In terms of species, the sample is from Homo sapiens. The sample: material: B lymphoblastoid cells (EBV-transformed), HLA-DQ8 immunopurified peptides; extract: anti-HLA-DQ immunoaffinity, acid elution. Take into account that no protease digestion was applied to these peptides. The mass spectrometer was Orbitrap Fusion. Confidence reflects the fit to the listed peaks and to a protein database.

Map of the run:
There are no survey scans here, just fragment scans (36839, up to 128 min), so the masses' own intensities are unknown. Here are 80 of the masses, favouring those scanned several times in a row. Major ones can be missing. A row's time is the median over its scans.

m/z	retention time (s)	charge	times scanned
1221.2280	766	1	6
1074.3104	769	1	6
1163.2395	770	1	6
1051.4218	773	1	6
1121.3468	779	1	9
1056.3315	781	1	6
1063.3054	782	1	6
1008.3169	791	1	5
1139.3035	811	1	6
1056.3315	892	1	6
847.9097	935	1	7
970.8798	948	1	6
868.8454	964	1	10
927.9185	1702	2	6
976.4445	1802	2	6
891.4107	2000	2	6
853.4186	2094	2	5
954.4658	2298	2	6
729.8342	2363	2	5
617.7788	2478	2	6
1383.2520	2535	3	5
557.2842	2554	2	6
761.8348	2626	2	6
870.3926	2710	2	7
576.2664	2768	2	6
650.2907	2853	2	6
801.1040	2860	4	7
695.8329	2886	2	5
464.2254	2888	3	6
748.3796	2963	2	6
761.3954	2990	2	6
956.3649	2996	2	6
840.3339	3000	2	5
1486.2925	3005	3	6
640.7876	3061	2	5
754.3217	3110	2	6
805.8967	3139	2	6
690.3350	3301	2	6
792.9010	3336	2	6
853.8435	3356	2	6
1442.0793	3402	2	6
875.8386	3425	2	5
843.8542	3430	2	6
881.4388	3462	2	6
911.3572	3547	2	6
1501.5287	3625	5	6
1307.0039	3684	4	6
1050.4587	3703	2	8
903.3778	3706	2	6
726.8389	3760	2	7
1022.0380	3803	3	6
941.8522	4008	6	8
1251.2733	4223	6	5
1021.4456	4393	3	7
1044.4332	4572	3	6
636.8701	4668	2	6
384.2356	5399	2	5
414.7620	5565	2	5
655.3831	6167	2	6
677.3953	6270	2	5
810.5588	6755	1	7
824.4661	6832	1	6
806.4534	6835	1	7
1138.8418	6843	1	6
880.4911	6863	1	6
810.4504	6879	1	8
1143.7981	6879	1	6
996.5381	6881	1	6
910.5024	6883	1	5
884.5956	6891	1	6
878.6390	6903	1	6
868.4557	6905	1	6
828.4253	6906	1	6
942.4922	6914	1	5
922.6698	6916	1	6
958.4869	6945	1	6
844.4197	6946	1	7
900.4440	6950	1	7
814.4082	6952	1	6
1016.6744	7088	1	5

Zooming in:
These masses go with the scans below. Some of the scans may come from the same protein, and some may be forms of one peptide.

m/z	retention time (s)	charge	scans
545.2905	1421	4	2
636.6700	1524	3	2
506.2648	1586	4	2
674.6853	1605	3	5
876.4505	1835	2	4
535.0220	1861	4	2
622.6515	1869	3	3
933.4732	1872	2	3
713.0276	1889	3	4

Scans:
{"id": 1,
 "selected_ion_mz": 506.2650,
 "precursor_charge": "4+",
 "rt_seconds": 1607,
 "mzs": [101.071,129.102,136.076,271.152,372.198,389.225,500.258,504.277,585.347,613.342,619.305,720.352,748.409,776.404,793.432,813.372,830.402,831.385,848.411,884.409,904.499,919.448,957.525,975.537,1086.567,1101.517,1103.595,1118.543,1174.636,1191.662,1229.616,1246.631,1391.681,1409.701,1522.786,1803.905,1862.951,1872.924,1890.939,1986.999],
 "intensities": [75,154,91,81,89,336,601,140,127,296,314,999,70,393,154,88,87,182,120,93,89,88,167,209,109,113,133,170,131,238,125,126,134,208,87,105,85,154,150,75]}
Interpreted peaks:
m/z 504.277: y4
m/z 619.305: y5 +D
m/z 720.352: y6 +T
m/z 848.411: y7 +Q
m/z 919.448: y8 +A
m/z 1118.543: y10 +AQ
m/z 1246.631: y11 +K
m/z 1409.701: y12 +Y
m/z 1522.786: y13 +I
m/z 271.152: b2 +RN
m/z 372.198: b3 +T
m/z 500.258: b4 +Q
m/z 613.342: b5 +I
m/z 776.404: b6 +Y
m/z 904.499: b7 +K
m/z 975.537: b8 +A
m/z 1103.595: b9 +Q
m/z 1174.636: b10 +A
m/z 1803.905: b15
m/z 1890.939: b16 +S
m/z 830.402: y7-H2O
m/z 831.385: y7-NH3
m/z 1101.517: y10-NH3
m/z 1229.616: y11-NH3
m/z 1391.681: y12-H2O
m/z 957.525: b8-H2O
m/z 1086.567: b9-NH3
m/z 1872.924: b16-H2O
m/z 585.347: a5
m/z 748.409: a6
m/z 1862.951: a16
m/z 101.071: imm(Q)
m/z 136.076: imm(Y)
Proposed peptides:
* RNTQIYKAQAQTDRESL, very high, 99%
Protein: HLA class I histocompatibility antigen, B alpha chain (HLA-B, P01889)

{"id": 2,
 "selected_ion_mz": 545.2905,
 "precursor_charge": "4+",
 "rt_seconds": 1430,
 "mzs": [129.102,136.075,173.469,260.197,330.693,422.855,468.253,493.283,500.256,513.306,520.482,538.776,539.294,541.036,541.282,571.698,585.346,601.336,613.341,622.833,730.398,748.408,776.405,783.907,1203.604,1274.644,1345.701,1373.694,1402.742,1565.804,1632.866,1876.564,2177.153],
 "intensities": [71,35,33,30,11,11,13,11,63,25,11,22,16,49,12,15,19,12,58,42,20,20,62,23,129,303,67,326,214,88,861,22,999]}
Against scan 1, this peptide measures about 156.10 Da heavier. The peaks in common include scan 1's b4, b5 and b6. Moved by the same mass: that scan's y10 to 1274.644 (y11 here), y11 to 1402.742 (y12 here), y12 to 1565.804 (y13 here).
Interpreted peaks:
m/z 330.693: y5^2
m/z 1203.604: y10
m/z 1274.644: y11 +A
m/z 1402.742: y12 +K
m/z 468.253: y12^3
m/z 1565.804: y13 +Y
m/z 500.256: b4
m/z 613.341: b5 +I
m/z 776.405: b6 +Y
m/z 585.346: a5
m/z 748.408: a6
m/z 541.036: prec-NH3^4
m/z 136.075: imm(Y)
m/z 541.282: prec-NH3^4 isotope
Proposed peptides:
* RNTQIYKAQAQTDRESLR, high, 90%
Protein: HLA class I histocompatibility antigen, B alpha chain (HLA-B, P01889)

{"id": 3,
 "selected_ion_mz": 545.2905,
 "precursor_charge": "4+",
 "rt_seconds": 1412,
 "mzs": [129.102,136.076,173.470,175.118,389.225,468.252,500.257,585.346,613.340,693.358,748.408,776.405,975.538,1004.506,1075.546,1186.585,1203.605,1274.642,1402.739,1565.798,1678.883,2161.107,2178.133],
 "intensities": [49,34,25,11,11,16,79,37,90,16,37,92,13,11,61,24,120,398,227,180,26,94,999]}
The same precursor as scan 2 and at about the same time. Shared peaks include scan 2's b4, b5, b6, y10, y11, y12, y12^3 and y13.
Interpreted peaks:
m/z 175.118: y1 +R
m/z 1004.506: y8
m/z 1075.546: y9 +A
m/z 1203.605: y10 +Q
m/z 1274.642: y11 +A
m/z 1402.739: y12 +K
m/z 468.252: y12^3
m/z 1565.798: y13 +Y
m/z 1678.883: y14 +I
m/z 500.257: b4
m/z 613.340: b5 +I
m/z 776.405: b6 +Y
m/z 975.538: b8 +KA
m/z 1186.585: y10-NH3
m/z 585.346: a5
m/z 748.408: a6
m/z 2178.133: prec
m/z 136.076: imm(Y)
Proposed peptides:
* RNTQIYKAQAQTDRESLR, high, 90%
Protein: HLA class I histocompatibility antigen, B alpha chain (HLA-B, P01889)

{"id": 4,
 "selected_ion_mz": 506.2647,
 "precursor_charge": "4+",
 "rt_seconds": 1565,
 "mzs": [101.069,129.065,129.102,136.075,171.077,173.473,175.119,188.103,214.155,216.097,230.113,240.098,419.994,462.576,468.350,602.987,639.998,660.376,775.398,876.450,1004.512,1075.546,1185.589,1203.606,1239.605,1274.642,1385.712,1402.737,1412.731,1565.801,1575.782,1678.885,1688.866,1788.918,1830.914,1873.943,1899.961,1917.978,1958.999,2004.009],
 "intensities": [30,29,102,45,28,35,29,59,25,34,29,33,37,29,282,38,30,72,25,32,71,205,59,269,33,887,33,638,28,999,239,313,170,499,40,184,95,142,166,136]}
Relative to scan 2, this peptide measures about 156.10 Da lighter. The peaks in common include that scan's y10, y11, y12 and y13.
Interpreted peaks:
m/z 175.119: y1 +R
m/z 660.376: y5
m/z 775.398: y6 +D
m/z 876.450: y7 +T
m/z 1004.512: y8 +Q
m/z 1075.546: y9 +A
m/z 1203.606: y10 +Q
m/z 1274.642: y11 +A
m/z 1402.737: y12 +K
m/z 1565.801: y13 +Y
m/z 1678.885: y14 +I
m/z 602.987: y15^3 +Q
m/z 216.097: b2 +NT
m/z 1185.589: y10-H2O
m/z 1385.712: y12-NH3
m/z 1788.918: y15-H2O
m/z 188.103: a2
m/z 230.113: internal TQ
m/z 136.075: imm(Y)
Proposed peptides:
* NTQIYKAQAQTDRESLR, very high, 99%
Protein: HLA class I histocompatibility antigen, B alpha chain (HLA-B, P01889)

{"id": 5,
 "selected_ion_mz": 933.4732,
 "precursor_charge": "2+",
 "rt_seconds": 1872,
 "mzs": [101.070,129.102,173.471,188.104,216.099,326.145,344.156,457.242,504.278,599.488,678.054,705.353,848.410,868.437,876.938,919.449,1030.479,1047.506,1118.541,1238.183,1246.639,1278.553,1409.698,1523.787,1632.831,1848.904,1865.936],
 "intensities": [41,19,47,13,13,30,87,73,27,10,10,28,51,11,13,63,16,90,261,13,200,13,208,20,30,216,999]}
Compared with scan 4, this peptide measures about 156.10 Da lighter. Recurring here: scan 4's b2. Moved by the same mass: that scan's y5 to 504.278 (y4 here), y8 to 848.410 (y7 here), y9 to 919.449 (y8 here), y10 to 1047.506 (y9 here), y11 to 1118.541 (y10 here).
Interpreted peaks:
m/z 504.278: y4
m/z 848.410: y7 +QTD
m/z 919.449: y8 +A
m/z 1047.506: y9 +Q
m/z 1118.541: y10 +A
m/z 1246.639: y11 +K
m/z 1409.698: y12 +Y
m/z 705.353: y12^2
m/z 216.099: b2 +NT
m/z 344.156: b3 +Q
m/z 457.242: b4 +I
m/z 1030.479: y9-NH3
m/z 1632.831: y14-H2O
m/z 326.145: b3-H2O
m/z 188.104: a2
m/z 1865.936: prec
m/z 101.070: imm(Q)
Proposed peptides:
* NTQIYKAQAQTDRESL, very high, 99%
Protein: HLA class I histocompatibility antigen, B alpha chain (HLA-B, P01889)

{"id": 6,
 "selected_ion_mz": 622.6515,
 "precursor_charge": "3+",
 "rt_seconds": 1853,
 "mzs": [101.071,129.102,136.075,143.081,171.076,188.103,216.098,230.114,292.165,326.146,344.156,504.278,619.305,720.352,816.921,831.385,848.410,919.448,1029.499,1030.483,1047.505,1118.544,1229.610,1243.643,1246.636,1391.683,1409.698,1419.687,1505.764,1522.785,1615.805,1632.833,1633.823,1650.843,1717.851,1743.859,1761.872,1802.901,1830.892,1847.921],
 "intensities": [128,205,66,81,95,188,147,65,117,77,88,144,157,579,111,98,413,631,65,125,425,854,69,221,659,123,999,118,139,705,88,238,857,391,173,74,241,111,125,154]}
Same neutral mass as scan 5, at another charge and at about the same time. The peaks in common include scan 5's b3, y4, y7, y8, y9, y10, y11 and y12.
Interpreted peaks:
m/z 504.278: y4
m/z 619.305: y5 +D
m/z 720.352: y6 +T
m/z 848.410: y7 +Q
m/z 919.448: y8 +A
m/z 1047.505: y9 +Q
m/z 1118.544: y10 +A
m/z 1246.636: y11 +K
m/z 1409.698: y12 +Y
m/z 1522.785: y13 +I
m/z 1650.843: y14 +Q
m/z 216.098: b2 +NT
m/z 344.156: b3 +Q
m/z 831.385: y7-NH3
m/z 1029.499: y9-H2O
m/z 1030.483: y9-NH3
m/z 1391.683: y12-H2O
m/z 1505.764: y13-NH3
m/z 1632.833: y14-H2O
m/z 1633.823: y14-NH3
m/z 816.921: y14-H2O^2
m/z 326.146: b3-H2O
m/z 188.103: a2
m/z 230.114: internal TQ
m/z 292.165: internal YK
m/z 101.071: imm(Q)
m/z 136.075: imm(Y)
Proposed peptides:
* NTQIYKAQAQTDRESL, very high, 99%
Protein: HLA class I histocompatibility antigen, B alpha chain (HLA-B, P01889)

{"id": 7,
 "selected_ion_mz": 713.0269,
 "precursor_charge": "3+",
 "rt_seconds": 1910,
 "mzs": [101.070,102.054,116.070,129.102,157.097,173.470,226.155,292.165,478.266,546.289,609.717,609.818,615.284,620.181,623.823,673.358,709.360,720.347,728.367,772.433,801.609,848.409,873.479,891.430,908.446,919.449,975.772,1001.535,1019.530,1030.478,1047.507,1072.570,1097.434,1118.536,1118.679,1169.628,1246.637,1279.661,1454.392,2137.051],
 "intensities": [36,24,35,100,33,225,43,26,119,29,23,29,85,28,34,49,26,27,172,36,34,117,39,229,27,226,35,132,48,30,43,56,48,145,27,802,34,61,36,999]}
Compared with scan 1, the neutral mass is about 115.03 Da heavier. The peaks in common include scan 1's y6, y7, y8, y10 and y11. Shifted by that mass: scan 1's b4 to 615.284 (b5 here), b5 to 728.367 (b6 here), b6 to 891.430 (b7 here), b7 to 1019.530 (b8 here).
Interpreted peaks:
m/z 720.347: y6
m/z 848.409: y7 +Q
m/z 919.449: y8 +A
m/z 1047.507: y9 +Q
m/z 1118.536: y10 +A
m/z 1246.637: y11 +K
m/z 623.823: y11^2
m/z 615.284: b5
m/z 728.367: b6 +I
m/z 891.430: b7 +Y
m/z 1019.530: b8 +K
m/z 609.818: b10^2 +AQ
m/z 709.360: b12^2 +AQ
m/z 1030.478: y9-NH3
m/z 2137.051: prec
m/z 101.070: imm(Q)
m/z 102.054: imm(E)
Proposed peptides:
* DRNTQIYKAQAQTDRESL, high, 90%
Protein: HLA class I histocompatibility antigen, B alpha chain (HLA-B, P01889)

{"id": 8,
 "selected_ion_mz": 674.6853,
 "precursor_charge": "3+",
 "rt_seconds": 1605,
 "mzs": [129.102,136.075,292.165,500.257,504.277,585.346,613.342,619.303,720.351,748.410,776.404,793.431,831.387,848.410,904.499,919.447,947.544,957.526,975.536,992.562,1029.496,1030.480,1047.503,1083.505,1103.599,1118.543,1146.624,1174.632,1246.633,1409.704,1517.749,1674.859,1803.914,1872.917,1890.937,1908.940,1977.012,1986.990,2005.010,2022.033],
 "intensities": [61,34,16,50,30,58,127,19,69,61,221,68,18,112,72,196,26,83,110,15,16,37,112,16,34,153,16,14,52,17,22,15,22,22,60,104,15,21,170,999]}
The same neutral mass as scan 1, in a different charge state and at about the same time. The peaks in common include scan 1's y4, y5, y6, y7, y8, y10, y11 and y12.
Interpreted peaks:
m/z 504.277: y4
m/z 619.303: y5 +D
m/z 720.351: y6 +T
m/z 848.410: y7 +Q
m/z 919.447: y8 +A
m/z 1047.503: y9 +Q
m/z 1118.543: y10 +A
m/z 1246.633: y11 +K
m/z 1409.704: y12 +Y
m/z 500.257: b4
m/z 613.342: b5 +I
m/z 776.404: b6 +Y
m/z 904.499: b7 +K
m/z 975.536: b8 +A
m/z 1103.599: b9 +Q
m/z 1174.632: b10 +A
m/z 1674.859: b14
m/z 1803.914: b15 +E
m/z 1890.937: b16 +S
m/z 831.387: y7-NH3
m/z 1029.496: y9-H2O
m/z 1030.480: y9-NH3
m/z 957.526: b8-H2O
m/z 1872.917: b16-H2O
m/z 585.346: a5
m/z 748.410: a6
m/z 947.544: a8
m/z 2022.033: prec
m/z 292.165: internal YK
m/z 136.075: imm(Y)
Proposed peptides:
* RNTQIYKAQAQTDRESL, very high, 99%
Protein: HLA class I histocompatibility antigen, B alpha chain (HLA-B, P01889)

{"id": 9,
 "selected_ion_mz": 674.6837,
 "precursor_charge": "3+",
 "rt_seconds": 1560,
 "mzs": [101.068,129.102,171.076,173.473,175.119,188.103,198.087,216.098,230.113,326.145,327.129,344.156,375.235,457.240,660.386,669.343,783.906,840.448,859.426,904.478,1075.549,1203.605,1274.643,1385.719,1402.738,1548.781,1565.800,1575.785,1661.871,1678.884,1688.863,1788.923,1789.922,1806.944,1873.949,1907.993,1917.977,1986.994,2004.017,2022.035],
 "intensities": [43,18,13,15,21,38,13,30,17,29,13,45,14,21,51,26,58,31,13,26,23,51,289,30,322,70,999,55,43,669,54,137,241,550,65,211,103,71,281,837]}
The same neutral mass as scan 4, at another charge and at about the same time. Shared peaks include scan 4's b2, y1, y9, y10, y11, y12, y13 and y14.
Interpreted peaks:
m/z 175.119: y1 +R
m/z 375.235: y3 +SL
m/z 1075.549: y9
m/z 1203.605: y10 +Q
m/z 1274.643: y11 +A
m/z 1402.738: y12 +K
m/z 1565.800: y13 +Y
m/z 1678.884: y14 +I
m/z 1806.944: y15 +Q
m/z 1907.993: y16 +T
m/z 216.098: b2 +NT
m/z 344.156: b3 +Q
m/z 457.240: b4 +I
m/z 859.426: y7-NH3
m/z 1385.719: y12-NH3
m/z 1548.781: y13-NH3
m/z 1661.871: y14-NH3
m/z 1788.923: y15-H2O
m/z 1789.922: y15-NH3
m/z 198.087: b2-H2O
m/z 326.145: b3-H2O
m/z 327.129: b3-NH3
m/z 188.103: a2
m/z 2022.035: prec
m/z 230.113: internal TQ
Proposed peptides:
* NTQIYKAQAQTDRESLR, very high, 99%
Protein: HLA class I histocompatibility antigen, B alpha chain (HLA-B, P01889)

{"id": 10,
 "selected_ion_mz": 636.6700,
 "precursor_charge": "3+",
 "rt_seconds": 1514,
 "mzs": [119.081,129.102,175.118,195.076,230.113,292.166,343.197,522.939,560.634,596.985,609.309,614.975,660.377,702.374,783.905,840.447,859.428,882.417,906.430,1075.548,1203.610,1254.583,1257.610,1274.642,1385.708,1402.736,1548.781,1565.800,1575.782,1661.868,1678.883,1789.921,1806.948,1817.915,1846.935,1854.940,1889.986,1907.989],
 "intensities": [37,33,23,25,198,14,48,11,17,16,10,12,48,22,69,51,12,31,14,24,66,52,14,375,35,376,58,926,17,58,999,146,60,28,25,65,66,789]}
Against scan 9, this peptide measures about 114.04 Da lighter. Recurring here: scan 9's y1, y9, y10, y11, y12, y13, y14 and y15. Shifted by that mass: that scan's b3 to 230.113 (b2 here), b4 to 343.197 (b3 here).
Interpreted peaks:
m/z 175.118: y1 +R
m/z 660.377: y5
m/z 1075.548: y9
m/z 1203.610: y10 +Q
m/z 1274.642: y11 +A
m/z 1402.736: y12 +K
m/z 1565.800: y13 +Y
m/z 1678.883: y14 +I
m/z 1806.948: y15 +Q
m/z 230.113: b2 +TQ
m/z 343.197: b3 +I
m/z 859.428: y7-NH3
m/z 1257.610: y11-NH3
m/z 1385.708: y12-NH3
m/z 1548.781: y13-NH3
m/z 1661.868: y14-NH3
m/z 1789.921: y15-NH3
m/z 1907.989: prec
m/z 292.166: internal YK
Proposed peptides:
* TQIYKAQAQTDRESLR, very high, 99%
Protein: HLA class I histocompatibility antigen, B alpha chain (HLA-B, P01889)

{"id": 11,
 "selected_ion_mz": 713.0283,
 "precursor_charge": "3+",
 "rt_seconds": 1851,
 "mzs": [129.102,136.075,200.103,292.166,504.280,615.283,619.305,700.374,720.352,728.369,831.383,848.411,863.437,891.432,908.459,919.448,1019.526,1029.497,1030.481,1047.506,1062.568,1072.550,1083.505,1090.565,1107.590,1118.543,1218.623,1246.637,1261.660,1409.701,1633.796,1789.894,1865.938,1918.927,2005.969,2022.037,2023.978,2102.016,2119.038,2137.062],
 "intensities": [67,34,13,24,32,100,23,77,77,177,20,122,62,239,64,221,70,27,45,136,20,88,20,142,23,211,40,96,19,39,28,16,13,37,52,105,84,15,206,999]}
Same precursor as scan 7. Recurring here: that scan's b7, b8, y6, y7, y8, y9, y10 and y11.
Interpreted peaks:
m/z 504.280: y4
m/z 619.305: y5 +D
m/z 720.352: y6 +T
m/z 848.411: y7 +Q
m/z 919.448: y8 +A
m/z 1047.506: y9 +Q
m/z 1118.543: y10 +A
m/z 1246.637: y11 +K
m/z 1409.701: y12 +Y
m/z 1865.938: y16
m/z 2022.037: y17 +R
m/z 615.283: b5
m/z 728.369: b6 +I
m/z 891.432: b7 +Y
m/z 1019.526: b8 +K
m/z 1090.565: b9 +A
m/z 1218.623: b10 +Q
m/z 1633.796: b14
m/z 1789.894: b15 +R
m/z 1918.927: b16 +E
m/z 2005.969: b17 +S
m/z 831.383: y7-NH3
m/z 1029.497: y9-H2O
m/z 1030.481: y9-NH3
m/z 1072.550: b9-H2O
m/z 700.374: a6
m/z 863.437: a7
m/z 1062.568: a9
m/z 2137.062: prec
m/z 200.103: internal AQ
m/z 292.166: internal YK
m/z 136.075: imm(Y)
Proposed peptides:
* DRNTQIYKAQAQTDRESL, very high, 99%
Protein: HLA class I histocompatibility antigen, B alpha chain (HLA-B, P01889)

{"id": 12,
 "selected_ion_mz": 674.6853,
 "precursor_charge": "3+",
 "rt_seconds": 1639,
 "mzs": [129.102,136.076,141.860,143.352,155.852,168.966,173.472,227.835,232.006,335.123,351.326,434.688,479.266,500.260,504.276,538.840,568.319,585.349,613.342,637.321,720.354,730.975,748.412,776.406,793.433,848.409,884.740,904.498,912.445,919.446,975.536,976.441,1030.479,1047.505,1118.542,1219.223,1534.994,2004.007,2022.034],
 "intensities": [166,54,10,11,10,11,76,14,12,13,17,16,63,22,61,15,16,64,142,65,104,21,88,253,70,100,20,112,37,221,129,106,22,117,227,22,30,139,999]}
The same precursor as scan 8. The peaks in common include scan 8's b7, b8, y4, y6, y7, y8, y9 and y10.
Interpreted peaks:
m/z 504.276: y4
m/z 720.354: y6 +TD
m/z 848.409: y7 +Q
m/z 919.446: y8 +A
m/z 1047.505: y9 +Q
m/z 1118.542: y10 +A
m/z 500.260: b4
m/z 613.342: b5 +I
m/z 776.406: b6 +Y
m/z 904.498: b7 +K
m/z 975.536: b8 +A
m/z 1030.479: y9-NH3
m/z 479.266: b8-H2O^2
m/z 585.349: a5
m/z 748.412: a6
m/z 2022.034: prec
m/z 136.076: imm(Y)
Proposed peptides:
* RNTQIYKAQAQTDRESL, very high, 99%
Protein: HLA class I histocompatibility antigen, B alpha chain (HLA-B, P01889)

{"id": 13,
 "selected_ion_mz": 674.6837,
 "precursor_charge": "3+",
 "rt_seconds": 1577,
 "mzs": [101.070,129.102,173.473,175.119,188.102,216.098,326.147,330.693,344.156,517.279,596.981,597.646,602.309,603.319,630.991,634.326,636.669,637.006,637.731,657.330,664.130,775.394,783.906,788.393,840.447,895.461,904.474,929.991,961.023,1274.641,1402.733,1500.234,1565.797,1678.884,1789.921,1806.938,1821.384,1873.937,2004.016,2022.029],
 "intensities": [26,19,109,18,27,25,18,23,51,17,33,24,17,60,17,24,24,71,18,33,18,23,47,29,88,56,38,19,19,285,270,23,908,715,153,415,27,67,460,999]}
Same precursor as scan 9 and at about the same time. Recurring here: that scan's b2, b3, y1, y11, y12, y13, y14 and y15.
Interpreted peaks:
m/z 175.119: y1 +R
m/z 330.693: y5^2
m/z 602.309: y10^2
m/z 1274.641: y11 +A
m/z 1402.733: y12 +K
m/z 1565.797: y13 +Y
m/z 1678.884: y14 +I
m/z 1806.938: y15 +Q
m/z 636.669: y16^3 +T
m/z 216.098: b2 +NT
m/z 344.156: b3 +Q
m/z 1789.921: y15-NH3
m/z 895.461: y15-NH3^2
m/z 326.147: b3-H2O
m/z 188.102: a2
m/z 2022.029: prec
m/z 101.070: imm(Q)
Proposed peptides:
* NTQIYKAQAQTDRESLR, very high, 99%
Protein: HLA class I histocompatibility antigen, B alpha chain (HLA-B, P01889)

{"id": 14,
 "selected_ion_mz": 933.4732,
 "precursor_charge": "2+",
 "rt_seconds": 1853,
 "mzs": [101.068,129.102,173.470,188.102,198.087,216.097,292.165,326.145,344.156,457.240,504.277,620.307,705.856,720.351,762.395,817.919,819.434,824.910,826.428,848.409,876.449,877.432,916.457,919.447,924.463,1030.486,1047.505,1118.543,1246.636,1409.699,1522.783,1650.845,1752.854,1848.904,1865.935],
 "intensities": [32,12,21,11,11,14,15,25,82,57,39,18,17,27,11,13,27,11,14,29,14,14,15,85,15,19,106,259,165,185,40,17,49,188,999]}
Same precursor as scan 5 and at about the same time. Shared peaks include scan 5's b4, y4, y7, y8, y9, y10, y11 and y12.
Interpreted peaks:
m/z 504.277: y4
m/z 720.351: y6 +TD
m/z 848.409: y7 +Q
m/z 919.447: y8 +A
m/z 1047.505: y9 +Q
m/z 1118.543: y10 +A
m/z 1246.636: y11 +K
m/z 1409.699: y12 +Y
m/z 1522.783: y13 +I
m/z 1650.845: y14 +Q
m/z 876.449: y15^2 +T
m/z 216.097: b2 +NT
m/z 344.156: b3 +Q
m/z 457.240: b4 +I
m/z 620.307: b5 +Y
m/z 819.434: b7 +KA
m/z 1030.486: y9-NH3
m/z 198.087: b2-H2O
m/z 326.145: b3-H2O
m/z 188.102: a2
m/z 924.463: prec-H2O^2
m/z 1865.935: prec
m/z 292.165: internal YK
Proposed peptides:
* NTQIYKAQAQTDRESL, very high, 99%
Protein: HLA class I histocompatibility antigen, B alpha chain (HLA-B, P01889)

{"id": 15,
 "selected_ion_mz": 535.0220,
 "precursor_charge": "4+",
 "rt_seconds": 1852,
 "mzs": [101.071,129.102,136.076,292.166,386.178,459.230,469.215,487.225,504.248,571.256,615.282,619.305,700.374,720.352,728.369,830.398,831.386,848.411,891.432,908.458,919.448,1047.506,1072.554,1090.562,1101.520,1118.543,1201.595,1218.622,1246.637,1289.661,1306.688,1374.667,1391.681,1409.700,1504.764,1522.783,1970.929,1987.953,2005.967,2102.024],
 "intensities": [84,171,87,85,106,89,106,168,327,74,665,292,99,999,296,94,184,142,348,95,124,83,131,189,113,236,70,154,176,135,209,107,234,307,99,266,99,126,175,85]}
Same neutral mass as scan 7, in a different charge state. Recurring here: that scan's b6, b7, y6, y7, y8, y9, y10 and y11.
Interpreted peaks:
m/z 619.305: y5
m/z 720.352: y6 +T
m/z 848.411: y7 +Q
m/z 919.448: y8 +A
m/z 1047.506: y9 +Q
m/z 1118.543: y10 +A
m/z 1246.637: y11 +K
m/z 1409.700: y12 +Y
m/z 1522.783: y13 +I
m/z 386.178: b3 +DRN
m/z 487.225: b4 +T
m/z 615.282: b5 +Q
m/z 728.369: b6 +I
m/z 891.432: b7 +Y
m/z 1090.562: b9 +KA
m/z 1218.622: b10 +Q
m/z 1289.661: b11 +A
m/z 2005.967: b17
m/z 830.398: y7-H2O
m/z 831.386: y7-NH3
m/z 1101.520: y10-NH3
m/z 1391.681: y12-H2O
m/z 1504.764: y13-H2O
m/z 469.215: b4-H2O
m/z 1072.554: b9-H2O
m/z 1201.595: b10-NH3
m/z 1987.953: b17-H2O
m/z 459.230: a4
m/z 700.374: a6
m/z 292.166: internal YK
m/z 101.071: imm(Q)
m/z 136.076: imm(Y)
Proposed peptides:
* DRNTQIYKAQAQTDRESL, high, 95%
Protein: HLA class I histocompatibility antigen, B alpha chain (HLA-B, P01889)

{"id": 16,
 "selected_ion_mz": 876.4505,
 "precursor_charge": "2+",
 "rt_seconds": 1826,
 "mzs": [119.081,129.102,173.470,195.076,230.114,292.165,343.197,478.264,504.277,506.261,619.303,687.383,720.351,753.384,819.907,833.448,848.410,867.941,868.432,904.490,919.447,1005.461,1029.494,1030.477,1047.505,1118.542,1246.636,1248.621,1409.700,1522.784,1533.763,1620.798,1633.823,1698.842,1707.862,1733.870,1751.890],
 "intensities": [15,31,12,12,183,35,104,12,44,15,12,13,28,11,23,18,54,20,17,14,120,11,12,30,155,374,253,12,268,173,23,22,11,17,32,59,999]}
Against scan 5, this peptide measures about 114.05 Da lighter. Shared peaks include that scan's y4, y7, y8, y9, y10, y11 and y12. Moved by the same mass: that scan's b3 to 230.114 (b2 here), b4 to 343.197 (b3 here).
Interpreted peaks:
m/z 504.277: y4
m/z 619.303: y5 +D
m/z 720.351: y6 +T
m/z 848.410: y7 +Q
m/z 919.447: y8 +A
m/z 1047.505: y9 +Q
m/z 1118.542: y10 +A
m/z 1246.636: y11 +K
m/z 1409.700: y12 +Y
m/z 1522.784: y13 +I
m/z 230.114: b2 +TQ
m/z 343.197: b3 +I
m/z 506.261: b4 +Y
m/z 833.448: b7 +KAQ
m/z 904.490: b8 +A
m/z 1248.621: b11 +QTD
m/z 1533.763: b13 +RE
m/z 1620.798: b14 +S
m/z 1029.494: y9-H2O
m/z 1030.477: y9-NH3
m/z 753.384: y13-NH3^2
m/z 1633.823: y14-NH3
m/z 687.383: b6-H2O
m/z 478.264: a4
m/z 867.941: prec-NH3^2
m/z 1751.890: prec
m/z 292.165: internal YK
Proposed peptides:
* TQIYKAQAQTDRESL, very high, 99%
Protein: HLA class I histocompatibility antigen, B alpha chain (HLA-B, P01889)

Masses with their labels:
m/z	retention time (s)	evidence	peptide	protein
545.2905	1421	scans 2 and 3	RNTQIYKAQAQTDRESLR	HLA-B
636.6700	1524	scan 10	TQIYKAQAQTDRESLR	HLA-B
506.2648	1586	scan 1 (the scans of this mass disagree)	RNTQIYKAQAQTDRESL	HLA-B
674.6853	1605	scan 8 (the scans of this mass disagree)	RNTQIYKAQAQTDRESL	HLA-B
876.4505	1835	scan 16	TQIYKAQAQTDRESL	HLA-B
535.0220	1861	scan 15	DRNTQIYKAQAQTDRESL	HLA-B
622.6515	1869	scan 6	NTQIYKAQAQTDRESL	HLA-B
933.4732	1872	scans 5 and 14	NTQIYKAQAQTDRESL	HLA-B
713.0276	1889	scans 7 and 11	DRNTQIYKAQAQTDRESL	HLA-B

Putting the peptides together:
- Scans 1, 2, 3, 4, 5, 6, 7, 8, 9, 10, 11, 12, 13, 14, 15 and 16: 7 peptides of HLA class I histocompatibility antigen, B alpha chain (HLA-B, P01889). These scans cover residues 85-103 of its 362 residues.